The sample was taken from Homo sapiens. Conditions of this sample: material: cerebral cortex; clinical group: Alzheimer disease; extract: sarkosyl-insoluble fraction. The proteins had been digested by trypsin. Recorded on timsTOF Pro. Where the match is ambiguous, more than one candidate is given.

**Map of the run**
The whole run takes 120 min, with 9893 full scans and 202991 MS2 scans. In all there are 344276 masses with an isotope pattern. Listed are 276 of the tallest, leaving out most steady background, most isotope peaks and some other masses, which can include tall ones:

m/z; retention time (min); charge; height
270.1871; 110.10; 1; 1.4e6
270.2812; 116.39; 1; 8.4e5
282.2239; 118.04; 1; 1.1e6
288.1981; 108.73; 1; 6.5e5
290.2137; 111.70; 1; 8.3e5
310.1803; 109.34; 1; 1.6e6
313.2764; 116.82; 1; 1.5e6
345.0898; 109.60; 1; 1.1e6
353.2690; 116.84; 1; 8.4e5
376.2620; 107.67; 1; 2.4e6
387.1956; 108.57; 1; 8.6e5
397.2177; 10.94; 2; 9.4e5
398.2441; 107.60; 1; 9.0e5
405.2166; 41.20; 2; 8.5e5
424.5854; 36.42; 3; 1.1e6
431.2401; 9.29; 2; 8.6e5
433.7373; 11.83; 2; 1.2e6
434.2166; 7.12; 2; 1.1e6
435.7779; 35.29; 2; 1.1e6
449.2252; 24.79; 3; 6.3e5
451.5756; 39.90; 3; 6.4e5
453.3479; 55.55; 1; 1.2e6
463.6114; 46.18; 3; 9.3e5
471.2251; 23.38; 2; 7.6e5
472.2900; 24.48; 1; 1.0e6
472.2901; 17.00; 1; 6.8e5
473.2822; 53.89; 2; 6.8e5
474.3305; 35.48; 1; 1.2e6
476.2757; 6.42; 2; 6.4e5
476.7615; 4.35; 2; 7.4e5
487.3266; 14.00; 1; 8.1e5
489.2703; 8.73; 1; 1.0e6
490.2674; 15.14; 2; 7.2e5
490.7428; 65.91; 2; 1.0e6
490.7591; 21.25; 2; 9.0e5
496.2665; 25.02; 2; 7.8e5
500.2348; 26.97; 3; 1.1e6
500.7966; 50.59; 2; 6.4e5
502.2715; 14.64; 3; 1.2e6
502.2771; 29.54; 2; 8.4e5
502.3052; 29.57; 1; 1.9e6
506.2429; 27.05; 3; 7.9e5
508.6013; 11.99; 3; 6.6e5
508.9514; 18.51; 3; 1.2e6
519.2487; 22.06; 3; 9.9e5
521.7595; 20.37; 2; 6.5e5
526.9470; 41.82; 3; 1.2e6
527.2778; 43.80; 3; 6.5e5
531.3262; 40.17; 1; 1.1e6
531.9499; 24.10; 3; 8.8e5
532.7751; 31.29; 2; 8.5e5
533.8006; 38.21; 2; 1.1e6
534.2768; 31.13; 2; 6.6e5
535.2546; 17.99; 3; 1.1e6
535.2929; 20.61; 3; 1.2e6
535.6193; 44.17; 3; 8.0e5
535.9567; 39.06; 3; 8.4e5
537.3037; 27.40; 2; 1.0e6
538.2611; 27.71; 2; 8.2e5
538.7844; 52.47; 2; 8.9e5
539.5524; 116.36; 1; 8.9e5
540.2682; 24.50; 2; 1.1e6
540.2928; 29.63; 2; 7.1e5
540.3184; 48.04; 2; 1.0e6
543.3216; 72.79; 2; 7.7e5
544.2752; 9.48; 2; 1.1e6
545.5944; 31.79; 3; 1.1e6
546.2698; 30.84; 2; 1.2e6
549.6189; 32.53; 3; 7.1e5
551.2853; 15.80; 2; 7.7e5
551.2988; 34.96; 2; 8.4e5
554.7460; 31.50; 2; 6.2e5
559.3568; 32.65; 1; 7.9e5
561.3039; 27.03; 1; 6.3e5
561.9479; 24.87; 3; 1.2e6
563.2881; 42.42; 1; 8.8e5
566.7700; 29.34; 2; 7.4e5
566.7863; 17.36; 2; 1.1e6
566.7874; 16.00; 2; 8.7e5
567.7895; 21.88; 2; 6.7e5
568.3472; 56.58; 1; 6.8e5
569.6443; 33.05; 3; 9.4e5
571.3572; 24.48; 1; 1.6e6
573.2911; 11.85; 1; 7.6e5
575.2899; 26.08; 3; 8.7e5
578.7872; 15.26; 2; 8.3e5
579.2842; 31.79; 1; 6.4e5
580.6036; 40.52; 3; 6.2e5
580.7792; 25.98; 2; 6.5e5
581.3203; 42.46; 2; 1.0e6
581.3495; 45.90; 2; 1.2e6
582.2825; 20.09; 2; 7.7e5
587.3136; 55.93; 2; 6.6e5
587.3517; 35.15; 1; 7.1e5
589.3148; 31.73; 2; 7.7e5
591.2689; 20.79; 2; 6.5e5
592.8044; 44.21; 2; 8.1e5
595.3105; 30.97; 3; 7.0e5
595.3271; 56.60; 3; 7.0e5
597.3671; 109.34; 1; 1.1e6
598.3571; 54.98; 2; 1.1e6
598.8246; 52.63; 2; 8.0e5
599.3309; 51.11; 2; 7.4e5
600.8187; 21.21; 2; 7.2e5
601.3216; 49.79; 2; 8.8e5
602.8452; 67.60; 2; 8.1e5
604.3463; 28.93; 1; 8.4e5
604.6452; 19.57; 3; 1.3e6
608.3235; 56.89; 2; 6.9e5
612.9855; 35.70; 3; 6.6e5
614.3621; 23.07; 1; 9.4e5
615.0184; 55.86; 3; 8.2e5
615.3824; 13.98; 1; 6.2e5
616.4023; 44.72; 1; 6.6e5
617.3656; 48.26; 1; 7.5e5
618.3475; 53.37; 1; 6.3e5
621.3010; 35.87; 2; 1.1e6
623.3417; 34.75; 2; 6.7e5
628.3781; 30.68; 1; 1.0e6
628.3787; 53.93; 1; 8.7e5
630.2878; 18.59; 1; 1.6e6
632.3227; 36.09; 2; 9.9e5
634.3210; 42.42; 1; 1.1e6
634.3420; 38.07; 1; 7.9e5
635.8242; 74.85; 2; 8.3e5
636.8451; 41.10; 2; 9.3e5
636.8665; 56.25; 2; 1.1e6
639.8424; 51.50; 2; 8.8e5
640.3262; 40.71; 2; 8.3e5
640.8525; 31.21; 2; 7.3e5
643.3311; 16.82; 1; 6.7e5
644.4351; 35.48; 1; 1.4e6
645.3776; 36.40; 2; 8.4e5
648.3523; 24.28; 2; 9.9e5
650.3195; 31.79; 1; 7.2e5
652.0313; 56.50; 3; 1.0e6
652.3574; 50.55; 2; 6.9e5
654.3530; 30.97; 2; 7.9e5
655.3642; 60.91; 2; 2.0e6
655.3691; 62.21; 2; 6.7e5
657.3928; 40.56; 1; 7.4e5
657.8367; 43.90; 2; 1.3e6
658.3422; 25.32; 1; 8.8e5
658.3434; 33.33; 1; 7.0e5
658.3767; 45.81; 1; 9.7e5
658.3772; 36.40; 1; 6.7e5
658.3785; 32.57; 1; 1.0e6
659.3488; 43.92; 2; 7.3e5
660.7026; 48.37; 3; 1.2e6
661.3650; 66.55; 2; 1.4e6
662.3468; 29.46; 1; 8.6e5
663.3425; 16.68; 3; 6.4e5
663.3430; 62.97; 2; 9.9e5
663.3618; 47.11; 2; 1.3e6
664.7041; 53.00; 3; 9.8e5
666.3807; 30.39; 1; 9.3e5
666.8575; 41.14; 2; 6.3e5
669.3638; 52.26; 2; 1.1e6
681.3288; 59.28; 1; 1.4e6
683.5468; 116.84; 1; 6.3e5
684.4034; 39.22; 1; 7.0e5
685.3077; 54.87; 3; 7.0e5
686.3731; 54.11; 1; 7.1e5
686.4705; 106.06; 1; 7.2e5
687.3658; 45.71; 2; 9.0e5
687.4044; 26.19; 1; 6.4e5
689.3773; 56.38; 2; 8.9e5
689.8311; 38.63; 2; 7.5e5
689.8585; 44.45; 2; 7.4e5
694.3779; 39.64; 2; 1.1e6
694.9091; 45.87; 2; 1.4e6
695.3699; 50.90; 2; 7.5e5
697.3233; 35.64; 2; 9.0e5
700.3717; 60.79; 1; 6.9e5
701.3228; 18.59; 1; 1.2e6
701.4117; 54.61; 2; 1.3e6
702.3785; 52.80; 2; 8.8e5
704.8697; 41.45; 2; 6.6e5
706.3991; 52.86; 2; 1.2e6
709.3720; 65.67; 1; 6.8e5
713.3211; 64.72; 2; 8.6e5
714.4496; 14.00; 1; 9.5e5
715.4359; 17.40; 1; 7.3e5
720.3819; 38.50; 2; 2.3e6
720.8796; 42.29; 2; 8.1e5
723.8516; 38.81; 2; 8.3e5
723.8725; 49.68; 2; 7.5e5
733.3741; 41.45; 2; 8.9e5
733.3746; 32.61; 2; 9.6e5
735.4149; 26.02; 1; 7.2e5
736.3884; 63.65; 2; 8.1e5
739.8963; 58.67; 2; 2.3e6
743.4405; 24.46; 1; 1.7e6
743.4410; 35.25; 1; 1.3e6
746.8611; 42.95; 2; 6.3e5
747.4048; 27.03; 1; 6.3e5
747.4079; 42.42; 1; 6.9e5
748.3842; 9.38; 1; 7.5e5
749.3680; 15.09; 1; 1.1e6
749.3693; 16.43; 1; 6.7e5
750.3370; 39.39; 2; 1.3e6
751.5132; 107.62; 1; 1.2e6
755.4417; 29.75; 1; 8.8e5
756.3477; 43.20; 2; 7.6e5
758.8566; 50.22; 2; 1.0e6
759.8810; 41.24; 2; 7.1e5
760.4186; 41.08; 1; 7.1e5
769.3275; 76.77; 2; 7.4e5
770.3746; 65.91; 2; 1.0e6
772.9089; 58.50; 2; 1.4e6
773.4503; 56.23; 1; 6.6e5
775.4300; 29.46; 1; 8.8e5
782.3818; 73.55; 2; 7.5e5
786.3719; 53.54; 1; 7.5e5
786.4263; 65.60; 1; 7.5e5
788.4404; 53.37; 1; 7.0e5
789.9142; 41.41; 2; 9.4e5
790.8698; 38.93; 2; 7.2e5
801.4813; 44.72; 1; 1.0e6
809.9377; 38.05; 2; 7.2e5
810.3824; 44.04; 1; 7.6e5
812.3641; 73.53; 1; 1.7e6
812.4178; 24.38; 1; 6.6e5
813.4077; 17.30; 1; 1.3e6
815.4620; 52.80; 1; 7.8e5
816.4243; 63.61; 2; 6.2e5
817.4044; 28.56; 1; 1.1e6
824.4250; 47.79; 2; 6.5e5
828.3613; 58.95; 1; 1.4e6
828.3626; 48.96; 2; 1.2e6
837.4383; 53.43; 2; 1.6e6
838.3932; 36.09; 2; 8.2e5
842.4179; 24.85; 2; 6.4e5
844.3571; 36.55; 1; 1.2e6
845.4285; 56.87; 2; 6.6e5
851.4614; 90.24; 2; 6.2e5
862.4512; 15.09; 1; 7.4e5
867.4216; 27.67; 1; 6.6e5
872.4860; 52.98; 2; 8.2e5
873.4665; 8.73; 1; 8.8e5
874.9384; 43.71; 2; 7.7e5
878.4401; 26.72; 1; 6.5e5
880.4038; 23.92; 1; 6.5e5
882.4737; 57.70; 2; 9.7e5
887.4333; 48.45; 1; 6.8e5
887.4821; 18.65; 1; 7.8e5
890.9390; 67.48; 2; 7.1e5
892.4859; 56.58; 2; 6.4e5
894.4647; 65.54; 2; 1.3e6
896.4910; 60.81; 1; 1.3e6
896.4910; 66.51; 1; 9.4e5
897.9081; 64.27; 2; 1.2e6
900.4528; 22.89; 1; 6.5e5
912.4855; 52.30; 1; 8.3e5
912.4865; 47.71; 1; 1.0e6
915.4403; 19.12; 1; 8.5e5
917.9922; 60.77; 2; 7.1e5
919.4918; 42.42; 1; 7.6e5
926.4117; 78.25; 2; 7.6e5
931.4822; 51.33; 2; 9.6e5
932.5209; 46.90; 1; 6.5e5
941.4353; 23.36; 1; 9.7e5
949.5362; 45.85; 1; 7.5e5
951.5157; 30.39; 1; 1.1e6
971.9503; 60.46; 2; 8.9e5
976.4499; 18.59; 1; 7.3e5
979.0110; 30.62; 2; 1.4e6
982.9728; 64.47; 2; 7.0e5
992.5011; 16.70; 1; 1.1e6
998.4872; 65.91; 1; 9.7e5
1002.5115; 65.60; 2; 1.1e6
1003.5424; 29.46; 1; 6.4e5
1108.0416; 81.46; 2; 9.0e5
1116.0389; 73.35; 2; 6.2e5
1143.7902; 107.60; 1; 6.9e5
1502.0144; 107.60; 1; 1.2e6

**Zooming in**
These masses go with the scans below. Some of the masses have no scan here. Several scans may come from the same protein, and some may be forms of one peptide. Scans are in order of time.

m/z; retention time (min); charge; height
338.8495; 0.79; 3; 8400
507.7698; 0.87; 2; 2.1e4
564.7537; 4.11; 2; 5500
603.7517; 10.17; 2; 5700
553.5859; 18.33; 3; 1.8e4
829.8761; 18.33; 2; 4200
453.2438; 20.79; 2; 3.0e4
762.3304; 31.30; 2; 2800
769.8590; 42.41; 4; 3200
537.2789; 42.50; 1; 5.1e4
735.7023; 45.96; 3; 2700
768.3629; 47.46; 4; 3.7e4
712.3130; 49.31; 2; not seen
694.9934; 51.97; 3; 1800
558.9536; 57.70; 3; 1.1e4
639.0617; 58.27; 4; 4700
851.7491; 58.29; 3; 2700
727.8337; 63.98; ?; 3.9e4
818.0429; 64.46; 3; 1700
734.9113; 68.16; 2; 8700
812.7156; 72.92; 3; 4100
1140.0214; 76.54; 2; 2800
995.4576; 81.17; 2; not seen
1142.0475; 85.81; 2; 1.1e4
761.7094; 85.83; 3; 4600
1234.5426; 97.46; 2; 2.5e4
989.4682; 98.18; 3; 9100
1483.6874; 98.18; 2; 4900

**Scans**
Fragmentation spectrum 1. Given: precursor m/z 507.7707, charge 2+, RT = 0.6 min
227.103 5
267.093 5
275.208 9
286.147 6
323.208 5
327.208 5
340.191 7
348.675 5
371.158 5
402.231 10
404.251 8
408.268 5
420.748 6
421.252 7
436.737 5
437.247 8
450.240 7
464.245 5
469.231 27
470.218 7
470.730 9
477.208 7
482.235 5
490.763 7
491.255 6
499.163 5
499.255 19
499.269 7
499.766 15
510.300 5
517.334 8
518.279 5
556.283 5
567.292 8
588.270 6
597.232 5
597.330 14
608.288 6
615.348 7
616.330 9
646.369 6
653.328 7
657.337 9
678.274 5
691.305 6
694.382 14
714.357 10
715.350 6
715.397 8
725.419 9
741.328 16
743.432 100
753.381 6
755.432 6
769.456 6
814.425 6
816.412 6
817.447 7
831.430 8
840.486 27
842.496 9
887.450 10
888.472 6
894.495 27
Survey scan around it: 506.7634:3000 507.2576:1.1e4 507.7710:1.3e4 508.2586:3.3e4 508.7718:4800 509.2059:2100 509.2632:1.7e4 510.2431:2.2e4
Leading candidate: C(pam)PPELEKK (very high)
From: IgGFc-binding protein (FCGBP, Q9Y6R7)
Identified fragments: 275.208 y2 | 404.251 y3 | 420.748 y7 2+ | 469.231 PELE internal | 499.255 precursor-NH3 2+ | 517.334 y4 | 694.382 PPELEK internal | 725.419 y6-H2O | 743.432 y6 | 840.486 y7

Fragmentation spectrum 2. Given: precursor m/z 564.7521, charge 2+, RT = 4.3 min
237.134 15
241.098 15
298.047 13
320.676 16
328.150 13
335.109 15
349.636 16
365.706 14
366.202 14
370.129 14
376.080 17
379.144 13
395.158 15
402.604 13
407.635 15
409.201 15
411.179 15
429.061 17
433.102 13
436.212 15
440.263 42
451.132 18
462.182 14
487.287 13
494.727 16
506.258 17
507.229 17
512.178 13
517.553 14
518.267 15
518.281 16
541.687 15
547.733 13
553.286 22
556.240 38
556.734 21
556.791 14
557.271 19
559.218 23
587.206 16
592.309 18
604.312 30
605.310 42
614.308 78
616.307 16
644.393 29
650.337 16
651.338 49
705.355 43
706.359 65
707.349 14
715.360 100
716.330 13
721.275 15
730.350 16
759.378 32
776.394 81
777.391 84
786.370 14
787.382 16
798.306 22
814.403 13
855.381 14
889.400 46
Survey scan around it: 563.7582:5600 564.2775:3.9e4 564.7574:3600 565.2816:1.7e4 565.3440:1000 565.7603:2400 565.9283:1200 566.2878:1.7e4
Leading candidate: (pyro)-QQC(pam)TC(pam)HVGK (very high)
From: IgGFc-binding protein (FCGBP, Q9Y6R7)
Identified fragments: 440.263 y4 | 556.240 precursor-NH3 2+ | 614.308 y5 | 715.360 y6 | 889.400 y7

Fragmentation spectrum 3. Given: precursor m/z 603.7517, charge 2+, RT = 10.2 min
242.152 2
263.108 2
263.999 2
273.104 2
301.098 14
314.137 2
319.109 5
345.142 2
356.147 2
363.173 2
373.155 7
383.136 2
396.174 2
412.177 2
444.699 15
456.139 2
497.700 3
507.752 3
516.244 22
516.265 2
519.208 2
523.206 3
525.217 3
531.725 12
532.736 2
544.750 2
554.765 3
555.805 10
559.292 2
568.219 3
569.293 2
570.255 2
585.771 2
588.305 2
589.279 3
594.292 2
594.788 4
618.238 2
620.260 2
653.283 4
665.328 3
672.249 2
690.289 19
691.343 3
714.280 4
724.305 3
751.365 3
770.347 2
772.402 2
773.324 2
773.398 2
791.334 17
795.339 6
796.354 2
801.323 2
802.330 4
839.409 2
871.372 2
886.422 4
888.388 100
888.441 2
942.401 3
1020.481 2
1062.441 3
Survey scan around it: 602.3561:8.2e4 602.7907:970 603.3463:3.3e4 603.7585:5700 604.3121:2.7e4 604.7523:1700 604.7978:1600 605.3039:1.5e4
Leading candidate: GSC(pam)PTC(pam)PEDR (very high)
From: IgGFc-binding protein (FCGBP, Q9Y6R7)
Identified fragments: 301.098 b3-H2O | 319.109 b3 | 373.155 C(pam)PT internal | 396.174 y6 2+ | 444.699 y7 2+ | 516.244 y4 | 523.206 y8-NH3 2+ | 531.725 y8 2+ | 690.289 y5 | 714.280 PTC(pam)PED internal | 773.324 y6-H2O | 791.334 y6 | 871.372 y7-NH3 | 888.388 y7 | 1062.441 y8

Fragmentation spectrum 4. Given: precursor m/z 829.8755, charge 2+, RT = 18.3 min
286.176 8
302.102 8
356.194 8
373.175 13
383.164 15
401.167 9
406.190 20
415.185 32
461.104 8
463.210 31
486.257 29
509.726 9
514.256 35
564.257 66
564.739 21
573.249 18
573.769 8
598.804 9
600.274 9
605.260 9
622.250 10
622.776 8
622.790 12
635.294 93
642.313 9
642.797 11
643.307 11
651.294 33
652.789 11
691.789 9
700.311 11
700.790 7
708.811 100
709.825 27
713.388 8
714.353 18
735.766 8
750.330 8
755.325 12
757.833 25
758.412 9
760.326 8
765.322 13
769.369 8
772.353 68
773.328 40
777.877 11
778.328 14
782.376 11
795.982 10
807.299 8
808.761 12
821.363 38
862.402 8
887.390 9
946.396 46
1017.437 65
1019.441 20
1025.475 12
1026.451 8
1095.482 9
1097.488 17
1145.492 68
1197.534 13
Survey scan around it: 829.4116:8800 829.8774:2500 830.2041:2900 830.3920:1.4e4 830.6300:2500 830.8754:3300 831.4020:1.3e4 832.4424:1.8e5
Leading candidate: LEDGVQAC(pam)HATGC(pam)GR (very high)
From: IgGFc-binding protein (FCGBP, Q9Y6R7)
Identified fragments: 356.194 GVQA internal | 401.167 EDGV internal | 406.190 y3 | 415.185 b4 | 463.210 y4 | 486.257 a5 | 514.256 b5 | 564.257 y5 | 564.739 y10-NH3 2+ | 573.249 y10 2+ | 622.790 y11 2+ | 635.294 y6 | 642.313 b6 | 651.294 y12 2+ | 708.811 y13 2+ | 755.325 y7-NH3 | 772.353 y7 | 773.328 y14 2+ | 821.363 precursor-NH3 2+ | 887.390 b8 | 946.396 y8 | 1017.437 y9 | 1095.482 b10 | 1145.492 y10

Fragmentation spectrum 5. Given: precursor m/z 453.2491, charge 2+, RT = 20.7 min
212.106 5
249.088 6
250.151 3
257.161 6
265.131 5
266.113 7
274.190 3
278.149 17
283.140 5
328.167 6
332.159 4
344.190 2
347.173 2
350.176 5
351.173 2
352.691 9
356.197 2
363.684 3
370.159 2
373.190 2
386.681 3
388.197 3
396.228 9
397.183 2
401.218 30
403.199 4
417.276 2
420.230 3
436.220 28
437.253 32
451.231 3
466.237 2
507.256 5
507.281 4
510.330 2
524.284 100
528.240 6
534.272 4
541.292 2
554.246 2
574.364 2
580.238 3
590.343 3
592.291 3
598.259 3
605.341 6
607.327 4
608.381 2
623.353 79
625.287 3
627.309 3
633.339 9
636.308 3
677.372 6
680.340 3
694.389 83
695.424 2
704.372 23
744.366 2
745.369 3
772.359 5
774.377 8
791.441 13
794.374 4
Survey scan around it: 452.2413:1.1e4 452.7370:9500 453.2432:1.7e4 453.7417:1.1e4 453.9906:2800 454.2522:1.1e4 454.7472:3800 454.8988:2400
Leading candidate: NPAVSYVR (very high)
From: IgGFc-binding protein (FCGBP, Q9Y6R7)
Identified fragments: 212.106 b2 | 257.161 y2-NH3 | 265.131 b3-H2O | 266.113 b3-NH3 | 274.190 y2 | 283.140 b3 | 396.228 y7 2+ | 420.230 y3-NH3 | 437.253 y3 | 451.231 b5-H2O | 507.256 y4-NH3 | 524.284 y4 | 605.341 y5-H2O | 623.353 y5 | 677.372 y6-NH3 | 694.389 y6 | 791.441 y7

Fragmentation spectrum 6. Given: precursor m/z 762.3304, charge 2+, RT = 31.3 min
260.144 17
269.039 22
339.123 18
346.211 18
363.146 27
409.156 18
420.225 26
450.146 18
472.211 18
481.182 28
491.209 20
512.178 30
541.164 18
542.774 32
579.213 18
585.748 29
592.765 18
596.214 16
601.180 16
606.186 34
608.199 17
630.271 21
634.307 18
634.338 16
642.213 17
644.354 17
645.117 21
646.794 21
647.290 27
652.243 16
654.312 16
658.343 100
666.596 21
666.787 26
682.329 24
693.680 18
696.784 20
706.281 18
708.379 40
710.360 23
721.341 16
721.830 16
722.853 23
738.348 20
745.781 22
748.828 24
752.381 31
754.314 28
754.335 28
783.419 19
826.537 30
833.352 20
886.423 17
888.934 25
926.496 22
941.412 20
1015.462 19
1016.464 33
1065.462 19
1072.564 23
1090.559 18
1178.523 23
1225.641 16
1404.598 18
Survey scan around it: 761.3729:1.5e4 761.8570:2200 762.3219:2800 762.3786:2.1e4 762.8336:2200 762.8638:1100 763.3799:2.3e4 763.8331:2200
Leading candidate: C(pam)GNYNQDPADDLK (moderate)
From: IgGFc-binding protein (FCGBP, Q9Y6R7), if the peptide is right
Identified fragments: 646.794 y11 2+ | 647.290 y11 2+ isotope | 658.343 y6 | 666.787 y12-NH3 2+ | 1015.462 y9 | 1178.523 y10

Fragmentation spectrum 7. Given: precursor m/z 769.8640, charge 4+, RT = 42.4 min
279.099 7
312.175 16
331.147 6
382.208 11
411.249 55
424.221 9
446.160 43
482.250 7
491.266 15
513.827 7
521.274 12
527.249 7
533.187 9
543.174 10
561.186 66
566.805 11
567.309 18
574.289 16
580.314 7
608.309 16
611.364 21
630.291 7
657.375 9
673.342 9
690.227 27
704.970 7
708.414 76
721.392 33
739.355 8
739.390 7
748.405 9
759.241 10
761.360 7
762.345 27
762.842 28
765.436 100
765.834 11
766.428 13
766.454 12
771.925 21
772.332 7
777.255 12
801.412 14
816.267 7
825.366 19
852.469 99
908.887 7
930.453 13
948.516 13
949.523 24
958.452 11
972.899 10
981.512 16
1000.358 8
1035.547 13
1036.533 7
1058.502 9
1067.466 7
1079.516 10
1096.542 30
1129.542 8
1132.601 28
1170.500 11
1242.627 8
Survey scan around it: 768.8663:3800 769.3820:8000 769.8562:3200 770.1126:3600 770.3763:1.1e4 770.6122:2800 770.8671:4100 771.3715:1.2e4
Leading candidate: GM(ox)VC(pam)QEHSC(pam)KPGQVC(pam)QPSGGILSC(pam)VTK (high)
From: IgGFc-binding protein (FCGBP, Q9Y6R7)
Identified fragments: 521.274 y4 | 566.805 y11 2+ | 608.309 y5 | 721.392 y6 | 772.332 b13 2+ | 908.887 b15 2+ | 948.516 y9 | 972.899 b16 2+ | 1035.547 y10 | 1132.601 y11

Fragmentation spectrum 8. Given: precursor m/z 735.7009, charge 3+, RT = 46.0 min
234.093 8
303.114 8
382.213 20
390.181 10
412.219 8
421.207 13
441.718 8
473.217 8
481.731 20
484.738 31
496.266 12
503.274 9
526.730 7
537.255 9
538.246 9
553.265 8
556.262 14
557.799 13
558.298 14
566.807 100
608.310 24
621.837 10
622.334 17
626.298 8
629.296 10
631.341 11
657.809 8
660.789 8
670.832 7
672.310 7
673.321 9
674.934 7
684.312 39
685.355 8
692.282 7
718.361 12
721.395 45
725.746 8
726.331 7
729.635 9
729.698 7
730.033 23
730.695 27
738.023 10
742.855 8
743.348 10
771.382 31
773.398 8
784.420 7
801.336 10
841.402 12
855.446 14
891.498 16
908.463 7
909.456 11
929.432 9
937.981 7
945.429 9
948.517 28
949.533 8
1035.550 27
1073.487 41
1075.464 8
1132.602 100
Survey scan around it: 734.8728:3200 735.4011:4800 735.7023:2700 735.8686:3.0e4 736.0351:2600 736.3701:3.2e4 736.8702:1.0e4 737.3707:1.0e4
Compared with scan 7, this peptide measures about 871.35 Da lighter. Recurring here: scan 7's y5, y6, y9, y10, y11 and y11 2+. Moved by the same mass, divided by the ion's charge: that scan's b15 2+ to 473.217 (b8 2+ here).
Leading candidate: SC(pam)KPGQVC(pam)QPSGGILSC(pam)VTK (very high)
From: IgGFc-binding protein (FCGBP, Q9Y6R7)
Identified fragments: 234.093 a2 | 303.114 C(pam)Q internal | 390.181 b3 | 412.219 PSGGI internal | 473.217 b8 2+ | 503.274 y4-H2O | 537.255 b9 2+ | 557.799 y11-H2O 2+ | 558.298 y11-NH3 2+ | 566.807 y11 2+ | 608.310 y5 | 621.837 y12-H2O 2+ | 629.296 b11 2+ | 657.809 b12 2+ | 672.310 b6 | 684.312 PGQVC(pam)Q internal | 721.395 y6 | 729.698 precursor-H2O 3+ | 730.033 precursor-NH3 3+ | 742.855 b14 2+ | 771.382 b7 | 891.498 y8 | 908.463 y17 2+ | 945.429 b8 | 948.517 y9 | 1035.550 y10 | 1073.487 b9 | 1132.602 y11

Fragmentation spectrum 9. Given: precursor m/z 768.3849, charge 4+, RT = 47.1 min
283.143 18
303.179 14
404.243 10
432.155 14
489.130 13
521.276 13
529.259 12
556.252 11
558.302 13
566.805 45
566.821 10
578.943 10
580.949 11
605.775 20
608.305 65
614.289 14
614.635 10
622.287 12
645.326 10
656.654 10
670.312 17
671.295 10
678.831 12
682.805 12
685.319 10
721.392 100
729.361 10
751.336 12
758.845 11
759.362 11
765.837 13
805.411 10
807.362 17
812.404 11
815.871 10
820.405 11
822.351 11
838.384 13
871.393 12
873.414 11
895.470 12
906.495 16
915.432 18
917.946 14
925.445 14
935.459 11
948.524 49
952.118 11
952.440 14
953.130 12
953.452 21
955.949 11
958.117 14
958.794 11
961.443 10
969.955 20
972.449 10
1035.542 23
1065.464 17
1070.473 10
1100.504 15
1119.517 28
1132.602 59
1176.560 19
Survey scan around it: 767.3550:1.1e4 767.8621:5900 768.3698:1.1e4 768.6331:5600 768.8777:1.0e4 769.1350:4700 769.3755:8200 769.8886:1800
Against scan 8, this peptide measures about 865.43 Da heavier. Recurring here: scan 8's y5, y6, y9, y10, y11 and y11 2+. Shifted by that mass, divided by the ion's charge: scan 8's b9 2+ to 969.955 (b16 2+ here).
Leading candidate: VVVC(pam)QEHSC(pam)KPGQVC(pam)QPSGGILSC(pam)VTK (high)
From: IgGFc-binding protein (FCGBP, Q9Y6R7)
Identified fragments: 432.155 C(pam)QE internal | 521.276 y4 | 556.252 PGQVC(pam) internal | 566.805 y11 2+ | 608.305 y5 | 721.392 y6 | 729.361 b6 | 948.524 y9 | 953.452 b8 | 958.117 y25 3+ | 961.443 b16-NH3 2+ | 969.955 b16 2+ | 1035.542 y10 | 1132.602 y11

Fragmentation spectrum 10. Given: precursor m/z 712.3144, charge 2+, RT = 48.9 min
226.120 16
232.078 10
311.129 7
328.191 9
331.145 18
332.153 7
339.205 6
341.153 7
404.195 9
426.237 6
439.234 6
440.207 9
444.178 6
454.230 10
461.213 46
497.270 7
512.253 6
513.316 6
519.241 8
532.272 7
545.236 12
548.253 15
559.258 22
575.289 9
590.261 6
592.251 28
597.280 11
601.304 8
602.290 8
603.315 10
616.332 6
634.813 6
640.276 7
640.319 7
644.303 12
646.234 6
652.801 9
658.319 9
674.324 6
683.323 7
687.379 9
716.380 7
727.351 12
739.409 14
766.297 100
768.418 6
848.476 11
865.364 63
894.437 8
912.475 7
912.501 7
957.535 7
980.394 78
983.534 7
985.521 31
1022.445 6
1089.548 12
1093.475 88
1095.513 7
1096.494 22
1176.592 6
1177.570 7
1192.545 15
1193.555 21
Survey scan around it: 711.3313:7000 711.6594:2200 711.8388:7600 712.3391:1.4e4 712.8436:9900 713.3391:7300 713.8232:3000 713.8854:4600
Leading candidate: GC(pam)VLDVC(pam)MGGGDR (very high)
From: IgGFc-binding protein (FCGBP, Q9Y6R7)
Identified fragments: 232.078 b2 | 331.145 b3 | 404.195 y4 | 444.178 y5-NH3 | 461.213 y5 | 559.258 b5 | 592.251 y6 | 640.319 b6-H2O | 658.319 b6 | 766.297 y7 | 865.364 y8 | 980.394 y9 | 1093.475 y10 | 1192.545 y11 | 1193.555 y11 isotope

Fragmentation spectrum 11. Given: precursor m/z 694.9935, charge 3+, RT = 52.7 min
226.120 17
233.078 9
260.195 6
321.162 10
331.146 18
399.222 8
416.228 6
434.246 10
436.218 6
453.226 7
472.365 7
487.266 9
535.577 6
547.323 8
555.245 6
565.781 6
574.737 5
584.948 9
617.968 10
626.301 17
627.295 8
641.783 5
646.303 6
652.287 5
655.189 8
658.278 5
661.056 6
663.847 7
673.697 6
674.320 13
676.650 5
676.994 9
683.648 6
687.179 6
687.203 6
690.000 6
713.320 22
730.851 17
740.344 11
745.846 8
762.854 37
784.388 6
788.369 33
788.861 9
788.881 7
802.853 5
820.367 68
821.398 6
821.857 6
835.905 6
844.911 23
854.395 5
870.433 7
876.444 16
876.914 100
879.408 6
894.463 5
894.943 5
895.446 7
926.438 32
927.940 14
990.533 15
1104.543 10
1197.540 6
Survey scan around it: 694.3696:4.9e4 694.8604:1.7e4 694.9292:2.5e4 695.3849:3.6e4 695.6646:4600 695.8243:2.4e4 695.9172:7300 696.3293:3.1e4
Leading candidate: GC(pam)VLDVC(pam)M(ox)GGGDRDILC(pam)K (very high)
From: IgGFc-binding protein (FCGBP, Q9Y6R7)
Identified fragments: 321.162 y2 | 331.146 b3 | 434.246 y3 | 547.323 y4 | 617.968 y16 3+ | 626.301 y11 2+ | 713.320 y12 2+ | 730.851 y13-CH4SO 2+ | 762.854 y13 2+ | 788.369 y14-CH4SO 2+ | 820.367 y14 2+ | 844.911 y15-CH4SO 2+ | 876.914 y15 2+ | 926.438 y16 2+ | 1104.543 y10

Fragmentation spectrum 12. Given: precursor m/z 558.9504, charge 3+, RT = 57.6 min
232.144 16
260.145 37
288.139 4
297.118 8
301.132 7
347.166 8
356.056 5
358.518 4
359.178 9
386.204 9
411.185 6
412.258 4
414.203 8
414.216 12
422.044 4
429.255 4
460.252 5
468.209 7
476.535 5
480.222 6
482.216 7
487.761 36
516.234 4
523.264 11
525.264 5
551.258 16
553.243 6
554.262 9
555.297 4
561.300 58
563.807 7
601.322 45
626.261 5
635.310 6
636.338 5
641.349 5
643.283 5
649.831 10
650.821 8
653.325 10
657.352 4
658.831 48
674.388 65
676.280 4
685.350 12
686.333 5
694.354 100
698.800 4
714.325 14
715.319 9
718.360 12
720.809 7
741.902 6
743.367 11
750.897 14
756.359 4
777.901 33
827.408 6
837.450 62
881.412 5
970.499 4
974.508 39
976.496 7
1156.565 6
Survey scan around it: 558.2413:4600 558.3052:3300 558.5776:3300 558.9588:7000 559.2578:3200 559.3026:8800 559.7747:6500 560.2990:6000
Leading candidate: C(pam)LAN(deam)GGIHYITLDGR (very high)
From: IgGFc-binding protein (FCGBP, Q9Y6R7)
Identified fragments: 232.144 y2 | 260.145 a2 | 288.139 b2 | 301.132 HY internal | 347.166 y3 | 359.178 b3 | 411.185 b8-NH3 2+ | 414.216 IHY internal | 460.252 y4 | 487.761 y8 2+ | 561.300 y5 | 563.807 y10-H2O 2+ | 601.322 y11 2+ | 649.831 y12-H2O 2+ | 657.352 y6-NH3 | 658.831 y12 2+ | 674.388 y6 | 685.350 y13-H2O 2+ | 694.354 y13 2+ | 741.902 y14-H2O 2+ | 750.897 y14 2+ | 837.450 y7 | 974.508 y8

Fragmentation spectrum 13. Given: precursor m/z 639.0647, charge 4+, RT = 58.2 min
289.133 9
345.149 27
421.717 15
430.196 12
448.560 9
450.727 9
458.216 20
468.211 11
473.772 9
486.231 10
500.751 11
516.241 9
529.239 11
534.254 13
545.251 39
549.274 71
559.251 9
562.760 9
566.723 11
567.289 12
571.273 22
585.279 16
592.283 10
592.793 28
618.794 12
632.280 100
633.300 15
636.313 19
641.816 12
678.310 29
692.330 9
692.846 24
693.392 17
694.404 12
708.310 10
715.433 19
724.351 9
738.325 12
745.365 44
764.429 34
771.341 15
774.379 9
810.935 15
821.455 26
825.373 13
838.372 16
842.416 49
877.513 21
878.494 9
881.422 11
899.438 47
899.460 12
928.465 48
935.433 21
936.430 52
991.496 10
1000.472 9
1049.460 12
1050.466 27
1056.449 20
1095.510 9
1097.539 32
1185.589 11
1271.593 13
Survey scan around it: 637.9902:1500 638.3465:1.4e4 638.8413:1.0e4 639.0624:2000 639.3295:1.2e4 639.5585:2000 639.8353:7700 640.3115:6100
Leading candidate: YQKEEFC(pam)GLLSSPTGPLSSC(pam)HK (very high)
From: IgGFc-binding protein (FCGBP, Q9Y6R7)
Identified fragments: 421.717 y7 2+ | 458.216 y3 | 500.751 y9 2+ | 534.254 y19 4+ | 545.251 y4 | 549.274 b4 | 559.251 PLSSC(pam) internal | 585.279 b9 2+ | 592.793 y11 2+ | 632.280 y5 | 633.300 b10-NH3 2+ | 636.313 y12 2+ | 641.816 b10 2+ | 678.310 b5 | 692.846 y13 2+ | 745.365 y6 | 825.373 b6 | 842.416 y7 | 881.422 y8-H2O | 899.438 y8 | 1000.472 y9 | 1056.449 b8 | 1097.539 y10 | 1271.593 y12

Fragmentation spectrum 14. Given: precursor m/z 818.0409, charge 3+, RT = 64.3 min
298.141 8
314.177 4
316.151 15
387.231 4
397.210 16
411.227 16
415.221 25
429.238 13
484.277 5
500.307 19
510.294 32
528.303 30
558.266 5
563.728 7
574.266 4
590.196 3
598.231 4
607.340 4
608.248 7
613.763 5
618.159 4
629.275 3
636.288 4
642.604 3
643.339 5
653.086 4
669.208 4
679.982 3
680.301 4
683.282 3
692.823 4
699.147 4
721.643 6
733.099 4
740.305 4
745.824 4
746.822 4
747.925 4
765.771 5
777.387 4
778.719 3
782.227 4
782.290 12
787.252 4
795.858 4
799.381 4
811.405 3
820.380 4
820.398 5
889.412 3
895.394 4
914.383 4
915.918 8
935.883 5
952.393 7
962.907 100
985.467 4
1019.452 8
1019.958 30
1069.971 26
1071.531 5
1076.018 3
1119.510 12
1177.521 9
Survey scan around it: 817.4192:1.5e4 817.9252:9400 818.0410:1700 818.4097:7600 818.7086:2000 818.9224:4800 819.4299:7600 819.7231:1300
Leading candidate: VDVTLPSSYHGAVC(pam)GLC(pam)GNM(ox)DR (high)
From: IgGFc-binding protein (FCGBP, Q9Y6R7)
Identified fragments: 298.141 DVT-H2O internal | 314.177 b3 | 316.151 DVT internal | 397.210 b4-H2O | 415.221 b4 | 429.238 DVTL internal | 500.307 a5 | 510.294 b5-H2O | 528.303 b5 | 563.728 y9 2+ | 607.340 b6-H2O | 608.248 y5 | 745.824 y13 2+ | 782.290 y6 | 914.383 y16 2+ | 952.393 y8 | 962.907 y17 2+ | 1019.452 y18 2+ | 1069.971 y19 2+ | 1119.510 y20 2+

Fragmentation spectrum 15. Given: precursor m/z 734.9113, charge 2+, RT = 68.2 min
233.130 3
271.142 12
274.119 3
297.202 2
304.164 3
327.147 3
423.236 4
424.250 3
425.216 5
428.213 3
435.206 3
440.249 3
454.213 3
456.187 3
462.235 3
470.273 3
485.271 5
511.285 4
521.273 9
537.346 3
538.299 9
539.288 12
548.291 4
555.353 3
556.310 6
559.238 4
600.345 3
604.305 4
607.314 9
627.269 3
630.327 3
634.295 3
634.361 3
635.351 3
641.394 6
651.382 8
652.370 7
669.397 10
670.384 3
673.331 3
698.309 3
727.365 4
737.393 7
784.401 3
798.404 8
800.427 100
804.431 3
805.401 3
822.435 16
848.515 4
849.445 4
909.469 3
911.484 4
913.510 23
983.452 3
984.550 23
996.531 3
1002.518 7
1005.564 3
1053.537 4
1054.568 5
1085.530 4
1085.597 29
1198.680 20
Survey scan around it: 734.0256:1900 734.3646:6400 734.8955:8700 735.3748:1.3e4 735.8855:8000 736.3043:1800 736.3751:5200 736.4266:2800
Leading candidate: NGVLTALPVSVADGR (high)
From: IgGFc-binding protein (FCGBP, Q9Y6R7)
Identified fragments: 271.142 b3 | 485.271 b5 | 538.299 b6-H2O | 539.288 b6-NH3 | 556.310 b6 | 604.305 y6 | 651.382 b7-H2O | 652.370 b7-NH3 | 669.397 b7 | 800.427 y8 | 913.510 y9 | 984.550 y10 | 1085.597 y11 | 1198.680 y12

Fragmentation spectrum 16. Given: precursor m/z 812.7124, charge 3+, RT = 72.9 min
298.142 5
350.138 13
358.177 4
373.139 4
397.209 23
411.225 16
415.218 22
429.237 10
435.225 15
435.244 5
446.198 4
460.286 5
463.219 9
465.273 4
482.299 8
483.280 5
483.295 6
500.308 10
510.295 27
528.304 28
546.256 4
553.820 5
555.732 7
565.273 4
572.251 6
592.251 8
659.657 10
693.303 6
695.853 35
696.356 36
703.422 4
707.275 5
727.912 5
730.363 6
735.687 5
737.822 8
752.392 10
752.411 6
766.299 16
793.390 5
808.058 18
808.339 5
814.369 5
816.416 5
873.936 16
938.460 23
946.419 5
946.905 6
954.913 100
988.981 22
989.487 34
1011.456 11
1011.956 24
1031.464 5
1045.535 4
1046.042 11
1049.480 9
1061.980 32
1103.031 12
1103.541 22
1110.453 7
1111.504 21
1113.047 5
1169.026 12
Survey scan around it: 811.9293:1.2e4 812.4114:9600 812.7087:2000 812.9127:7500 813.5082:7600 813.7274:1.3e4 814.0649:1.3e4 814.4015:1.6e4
Relative to scan 14, the neutral mass is about 15.99 Da lighter. The peaks in common include scan 14's b4 and b5. Shifted by that mass, divided by the ion's charge: scan 14's y5 to 592.251, y6 to 766.299, y9 2+ to 555.732, y13 2+ to 737.822, y17 2+ to 954.913.
Leading candidate: VDVTLPSSYHGAVC(pam)GLC(pam)GNMDR (high)
From: IgGFc-binding protein (FCGBP, Q9Y6R7)
Identified fragments: 397.209 b4-H2O | 415.218 b4 | 429.237 DVTL internal | 500.308 a5 | 510.295 b5-H2O | 528.304 b5 | 555.732 y9 2+ | 572.251 PSSYH internal | 592.251 y5 | 737.822 y13 2+ | 766.299 y6 | 954.913 y17 2+ | 1011.456 y18 2+ | 1011.956 y18 2+ isotope | 1061.980 y19 2+ | 1110.453 y9 | 1111.504 y20 2+ | 1169.026 y21 2+

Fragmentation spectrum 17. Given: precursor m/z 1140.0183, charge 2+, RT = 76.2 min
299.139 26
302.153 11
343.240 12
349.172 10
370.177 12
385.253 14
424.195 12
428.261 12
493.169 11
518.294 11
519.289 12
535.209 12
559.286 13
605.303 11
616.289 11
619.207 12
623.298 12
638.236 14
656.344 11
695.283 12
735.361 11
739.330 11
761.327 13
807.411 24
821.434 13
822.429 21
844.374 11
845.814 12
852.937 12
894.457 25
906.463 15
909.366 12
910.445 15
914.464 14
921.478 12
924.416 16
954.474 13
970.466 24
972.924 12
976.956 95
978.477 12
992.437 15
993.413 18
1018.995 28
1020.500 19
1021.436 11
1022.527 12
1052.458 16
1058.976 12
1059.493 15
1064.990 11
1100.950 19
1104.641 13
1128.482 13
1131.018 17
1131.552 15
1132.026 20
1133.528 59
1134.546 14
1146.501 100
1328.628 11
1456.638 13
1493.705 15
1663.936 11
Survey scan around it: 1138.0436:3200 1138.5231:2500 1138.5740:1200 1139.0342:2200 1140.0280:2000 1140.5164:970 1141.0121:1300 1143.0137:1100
Leading candidate: YYPLGQTFYPGPGC(pam)DSLC(pam)R (high)
From: IgGFc-binding protein (FCGBP, Q9Y6R7)
Identified fragments: 299.139 a2 | 349.172 y2 | 424.195 b3 | 970.466 b8 | 976.956 y17 2+ | 992.437 y8 | 1128.482 y10-H2O | 1131.018 precursor-H2O 2+ | 1133.528 b9 | 1146.501 y10 | 1456.638 y12

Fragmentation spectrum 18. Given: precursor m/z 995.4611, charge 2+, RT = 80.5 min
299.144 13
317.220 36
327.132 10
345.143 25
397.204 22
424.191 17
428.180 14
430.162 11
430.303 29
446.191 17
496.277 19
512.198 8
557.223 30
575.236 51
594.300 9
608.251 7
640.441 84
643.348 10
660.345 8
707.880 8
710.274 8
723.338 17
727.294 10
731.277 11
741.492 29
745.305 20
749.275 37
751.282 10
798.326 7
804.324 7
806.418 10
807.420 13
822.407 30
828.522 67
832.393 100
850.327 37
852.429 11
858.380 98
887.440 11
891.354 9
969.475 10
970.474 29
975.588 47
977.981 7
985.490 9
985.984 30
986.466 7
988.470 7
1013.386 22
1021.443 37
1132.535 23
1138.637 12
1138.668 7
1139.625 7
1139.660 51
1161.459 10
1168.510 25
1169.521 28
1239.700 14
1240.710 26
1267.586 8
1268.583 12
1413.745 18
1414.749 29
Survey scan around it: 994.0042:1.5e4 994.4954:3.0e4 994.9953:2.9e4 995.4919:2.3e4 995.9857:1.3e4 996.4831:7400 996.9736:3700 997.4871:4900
Leading candidate: YYPLGEVFYPGPEC(pam)ER (high)
From: IgGFc-binding protein (FCGBP, Q9Y6R7)
Identified fragments: 299.144 a2 | 327.132 b2 | 424.191 b3 | 496.277 PLGEV internal | 594.300 b5 | 643.348 PLGEVF internal | 723.338 b6 | 822.407 b7 | 832.393 y14 2+ | 858.380 y7 | 969.475 b8 | 986.466 precursor-H2O 2+ | 1021.443 y8 | 1132.535 b9 | 1168.510 y9 | 1169.521 y9 isotope | 1267.586 y10 | 1268.583 b11-H2O

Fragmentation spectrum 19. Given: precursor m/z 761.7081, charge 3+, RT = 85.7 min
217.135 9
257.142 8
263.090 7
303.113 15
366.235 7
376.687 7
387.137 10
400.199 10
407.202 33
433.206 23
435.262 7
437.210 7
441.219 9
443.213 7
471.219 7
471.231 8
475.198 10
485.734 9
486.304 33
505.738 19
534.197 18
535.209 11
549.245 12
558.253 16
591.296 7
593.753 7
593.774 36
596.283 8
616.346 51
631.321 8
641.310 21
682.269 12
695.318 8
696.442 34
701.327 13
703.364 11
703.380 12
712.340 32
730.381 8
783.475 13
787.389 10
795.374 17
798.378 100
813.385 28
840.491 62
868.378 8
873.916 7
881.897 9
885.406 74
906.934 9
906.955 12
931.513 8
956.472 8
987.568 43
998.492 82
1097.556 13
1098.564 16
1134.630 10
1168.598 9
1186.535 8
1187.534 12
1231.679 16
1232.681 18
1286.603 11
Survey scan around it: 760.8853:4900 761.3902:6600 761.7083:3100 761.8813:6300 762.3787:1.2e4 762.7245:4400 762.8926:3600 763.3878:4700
Leading candidate: NPQGPFATC(pam)QAVLSPSEYFR (high)
From: IgGFc-binding protein (FCGBP, Q9Y6R7)
Identified fragments: 443.213 y7 2+ | 475.198 ATC(pam)Q internal | 596.283 y4-H2O | 641.310 b6 | 695.318 b7-NH3 | 701.327 y5 | 712.340 b7 | 795.374 b8-H2O | 798.378 y6 | 813.385 b8 | 868.378 y7-NH3 | 885.406 y7 | 998.492 y8 | 1097.556 y9 | 1098.564 y9 isotope | 1168.598 y10 | 1186.535 b11 | 1187.534 b11 isotope

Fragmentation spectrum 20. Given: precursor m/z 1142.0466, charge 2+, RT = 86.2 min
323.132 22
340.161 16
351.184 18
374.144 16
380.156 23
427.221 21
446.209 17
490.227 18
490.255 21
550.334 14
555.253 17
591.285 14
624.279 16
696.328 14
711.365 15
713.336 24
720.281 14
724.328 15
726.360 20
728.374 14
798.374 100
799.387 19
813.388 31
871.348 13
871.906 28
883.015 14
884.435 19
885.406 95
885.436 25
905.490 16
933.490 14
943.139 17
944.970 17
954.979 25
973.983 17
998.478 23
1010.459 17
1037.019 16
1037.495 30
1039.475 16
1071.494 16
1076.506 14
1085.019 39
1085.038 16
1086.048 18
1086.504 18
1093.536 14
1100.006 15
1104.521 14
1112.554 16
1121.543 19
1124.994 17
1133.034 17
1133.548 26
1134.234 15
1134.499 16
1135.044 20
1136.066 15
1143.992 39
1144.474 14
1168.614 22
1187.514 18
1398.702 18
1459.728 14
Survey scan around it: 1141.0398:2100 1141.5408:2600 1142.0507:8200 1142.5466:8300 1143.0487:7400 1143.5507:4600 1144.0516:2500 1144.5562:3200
The same neutral mass as scan 19, in a different charge state and at about the same time. Shared peaks include that scan's b8, y6, y7, y8 and y10.
Leading candidate: NPQGPFATC(pam)QAVLSPSEYFR (high)
From: IgGFc-binding protein (FCGBP, Q9Y6R7)
Identified fragments: 323.132 b3-NH3 | 340.161 b3 | 380.156 b4-NH3 | 624.279 b6-NH3 | 798.374 y6 | 813.388 b8 | 885.406 y7 | 998.478 y8 | 1076.506 y19-NH3 2+ | 1085.019 y19 2+ | 1133.034 precursor-H2O 2+ | 1133.548 precursor-NH3 2+ | 1168.614 y10 | 1398.702 b13

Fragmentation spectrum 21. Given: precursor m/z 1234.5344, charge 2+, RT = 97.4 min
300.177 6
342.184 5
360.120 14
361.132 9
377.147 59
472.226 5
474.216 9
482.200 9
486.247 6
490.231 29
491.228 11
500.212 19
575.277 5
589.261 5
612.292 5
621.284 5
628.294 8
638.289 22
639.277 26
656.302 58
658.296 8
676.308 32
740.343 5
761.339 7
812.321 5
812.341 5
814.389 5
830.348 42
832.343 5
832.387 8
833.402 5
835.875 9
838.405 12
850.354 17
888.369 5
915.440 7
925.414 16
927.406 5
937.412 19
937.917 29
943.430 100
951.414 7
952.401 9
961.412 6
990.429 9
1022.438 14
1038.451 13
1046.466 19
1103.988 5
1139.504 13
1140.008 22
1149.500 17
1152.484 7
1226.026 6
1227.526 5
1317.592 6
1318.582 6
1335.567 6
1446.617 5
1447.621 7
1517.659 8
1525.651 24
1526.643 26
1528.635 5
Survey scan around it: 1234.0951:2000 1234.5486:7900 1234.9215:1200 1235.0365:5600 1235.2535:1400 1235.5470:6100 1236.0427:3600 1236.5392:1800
Leading candidate: EQGGQGVC(pam)LPNYEATC(pam)WLWGD (very high)
From: IgGFc-binding protein (FCGBP, Q9Y6R7)
Identified fragments: 361.132 C(pam)W internal | 377.147 y3 | 472.226 y4-H2O | 474.216 C(pam)WL internal | 482.200 b5-H2O | 490.231 y4 | 500.212 b5 | 638.289 b7-H2O | 639.277 b7-NH3 | 656.302 b7 | 658.296 y5-H2O | 676.308 y5 | 812.341 b8-H2O | 830.348 b8 | 832.343 y6-H2O | 850.354 y6 | 915.440 a9 | 925.414 b9-H2O | 943.430 b9 | 951.414 y7 | 1022.438 y8 | 1226.026 precursor-NH3 2+ | 1317.592 b12 | 1446.617 b13 | 1447.621 b13 isotope | 1517.659 b14 | 1525.651 y12 | 1526.643 y12 isotope

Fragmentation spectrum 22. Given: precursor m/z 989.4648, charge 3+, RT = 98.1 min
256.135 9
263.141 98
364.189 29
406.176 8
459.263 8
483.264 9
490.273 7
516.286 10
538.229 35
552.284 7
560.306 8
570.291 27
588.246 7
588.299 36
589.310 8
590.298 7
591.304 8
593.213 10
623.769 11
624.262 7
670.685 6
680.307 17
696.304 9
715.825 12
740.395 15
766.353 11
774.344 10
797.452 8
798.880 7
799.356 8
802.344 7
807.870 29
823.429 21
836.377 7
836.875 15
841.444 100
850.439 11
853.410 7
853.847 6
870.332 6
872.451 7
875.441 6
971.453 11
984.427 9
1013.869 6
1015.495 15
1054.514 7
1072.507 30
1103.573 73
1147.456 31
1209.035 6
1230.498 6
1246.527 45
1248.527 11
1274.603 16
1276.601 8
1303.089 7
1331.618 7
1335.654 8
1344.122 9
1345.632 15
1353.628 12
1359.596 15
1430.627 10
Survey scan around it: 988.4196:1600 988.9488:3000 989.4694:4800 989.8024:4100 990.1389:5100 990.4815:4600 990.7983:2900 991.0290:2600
Leading candidate: FDFQGTC(pam)NYVLATTGC(pam)PGVSTQGLTPF (high)
From: IgGFc-binding protein (FCGBP, Q9Y6R7)
Identified fragments: 263.141 y2 | 364.189 y3 | 459.263 y4-H2O | 516.286 y5-H2O | 538.229 b4 | 570.291 PGVSTQ internal | 696.304 b6 | 850.439 y8 | 870.332 b7 | 1103.573 y11 | 1147.456 b9 | 1246.527 b10 | 1331.618 a11 | 1359.596 b11 | 1430.627 b12

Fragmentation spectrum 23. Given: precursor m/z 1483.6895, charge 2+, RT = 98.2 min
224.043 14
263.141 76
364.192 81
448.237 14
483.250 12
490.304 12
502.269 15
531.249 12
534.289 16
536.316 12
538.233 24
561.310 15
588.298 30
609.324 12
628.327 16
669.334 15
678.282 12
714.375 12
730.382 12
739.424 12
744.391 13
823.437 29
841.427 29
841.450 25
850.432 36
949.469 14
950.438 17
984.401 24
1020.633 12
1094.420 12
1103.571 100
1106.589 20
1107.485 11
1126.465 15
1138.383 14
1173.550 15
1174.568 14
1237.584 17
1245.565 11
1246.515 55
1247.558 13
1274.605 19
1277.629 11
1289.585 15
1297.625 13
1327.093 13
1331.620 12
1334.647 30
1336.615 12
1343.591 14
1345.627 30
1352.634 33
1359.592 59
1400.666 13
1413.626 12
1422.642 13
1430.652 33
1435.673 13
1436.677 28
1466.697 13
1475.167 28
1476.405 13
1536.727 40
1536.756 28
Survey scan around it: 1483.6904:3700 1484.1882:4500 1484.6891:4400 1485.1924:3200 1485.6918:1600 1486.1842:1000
Same neutral mass as scan 22, in a different charge state and at about the same time. Recurring here: that scan's b4, b10, b11, b12, y2, y3, y8 and y11.
Leading candidate: FDFQGTC(pam)NYVLATTGC(pam)PGVSTQGLTPF (very high)
From: IgGFc-binding protein (FCGBP, Q9Y6R7)
Identified fragments: 263.141 y2 | 364.192 y3 | 534.289 y5 | 538.233 b4 | 678.282 b6-H2O | 850.432 y8 | 984.401 b8 | 1103.571 y11 | 1246.515 b10 | 1277.629 y12 | 1331.620 a11 | 1334.647 y13 | 1359.592 b11 | 1413.626 b12-NH3 | 1430.652 b12 | 1435.673 y14 | 1475.167 precursor-NH3 2+ | 1536.727 y15

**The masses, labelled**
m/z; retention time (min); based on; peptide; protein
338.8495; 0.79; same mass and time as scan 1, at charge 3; C(pam)PPELEKK; FCGBP
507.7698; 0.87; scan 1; C(pam)PPELEKK; FCGBP
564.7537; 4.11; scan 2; (pyro)-QQC(pam)TC(pam)HVGK; FCGBP
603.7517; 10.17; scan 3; GSC(pam)PTC(pam)PEDR; FCGBP
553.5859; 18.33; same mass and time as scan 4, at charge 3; LEDGVQAC(pam)HATGC(pam)GR; FCGBP
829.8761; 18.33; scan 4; LEDGVQAC(pam)HATGC(pam)GR; FCGBP
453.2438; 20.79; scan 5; NPAVSYVR; FCGBP
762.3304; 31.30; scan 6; C(pam)GNYNQDPADDLK (uncertain); FCGBP, if the peptide is right
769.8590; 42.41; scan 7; GM(ox)VC(pam)QEHSC(pam)KPGQVC(pam)QPSGGILSC(pam)VTK; FCGBP
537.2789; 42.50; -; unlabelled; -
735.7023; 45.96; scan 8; SC(pam)KPGQVC(pam)QPSGGILSC(pam)VTK; FCGBP
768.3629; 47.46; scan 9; VVVC(pam)QEHSC(pam)KPGQVC(pam)QPSGGILSC(pam)VTK; FCGBP
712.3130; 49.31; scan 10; GC(pam)VLDVC(pam)MGGGDR; FCGBP
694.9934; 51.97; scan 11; GC(pam)VLDVC(pam)M(ox)GGGDRDILC(pam)K; FCGBP
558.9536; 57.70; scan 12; C(pam)LAN(deam)GGIHYITLDGR; FCGBP
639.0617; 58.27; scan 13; YQKEEFC(pam)GLLSSPTGPLSSC(pam)HK; FCGBP
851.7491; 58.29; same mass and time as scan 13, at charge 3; YQKEEFC(pam)GLLSSPTGPLSSC(pam)HK; FCGBP
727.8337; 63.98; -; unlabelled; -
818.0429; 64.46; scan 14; VDVTLPSSYHGAVC(pam)GLC(pam)GNM(ox)DR; FCGBP
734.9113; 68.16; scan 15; NGVLTALPVSVADGR; FCGBP
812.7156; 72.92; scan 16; VDVTLPSSYHGAVC(pam)GLC(pam)GNMDR; FCGBP
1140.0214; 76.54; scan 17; YYPLGQTFYPGPGC(pam)DSLC(pam)R; FCGBP
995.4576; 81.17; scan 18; YYPLGEVFYPGPEC(pam)ER; FCGBP
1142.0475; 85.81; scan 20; NPQGPFATC(pam)QAVLSPSEYFR; FCGBP
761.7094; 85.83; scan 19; NPQGPFATC(pam)QAVLSPSEYFR; FCGBP
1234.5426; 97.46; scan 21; EQGGQGVC(pam)LPNYEATC(pam)WLWGD; FCGBP
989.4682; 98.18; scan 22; FDFQGTC(pam)NYVLATTGC(pam)PGVSTQGLTPF; FCGBP
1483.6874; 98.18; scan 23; FDFQGTC(pam)NYVLATTGC(pam)PGVSTQGLTPF; FCGBP

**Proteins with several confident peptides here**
- Scans 1, 2, 3, 4, 5, 7, 8, 9, 10, 11, 12, 13, 14, 15, 16, 17, 18, 19, 20, 21, 22 and 23: 19 peptides of IgGFc-binding protein (FCGBP, Q9Y6R7). These scans cover residues 1447-1476, 1616-1642, 1658-1678, 1689-1715, 1726-1733, 1757-1771, 1799-1820, 1859-1868, 1904-1921, 2398-2416, 2808-2816, 4018-4044, 4800-4815, 4841-4870 and 5055-5074 of its 5405 residues. Scan 6 may belong here too.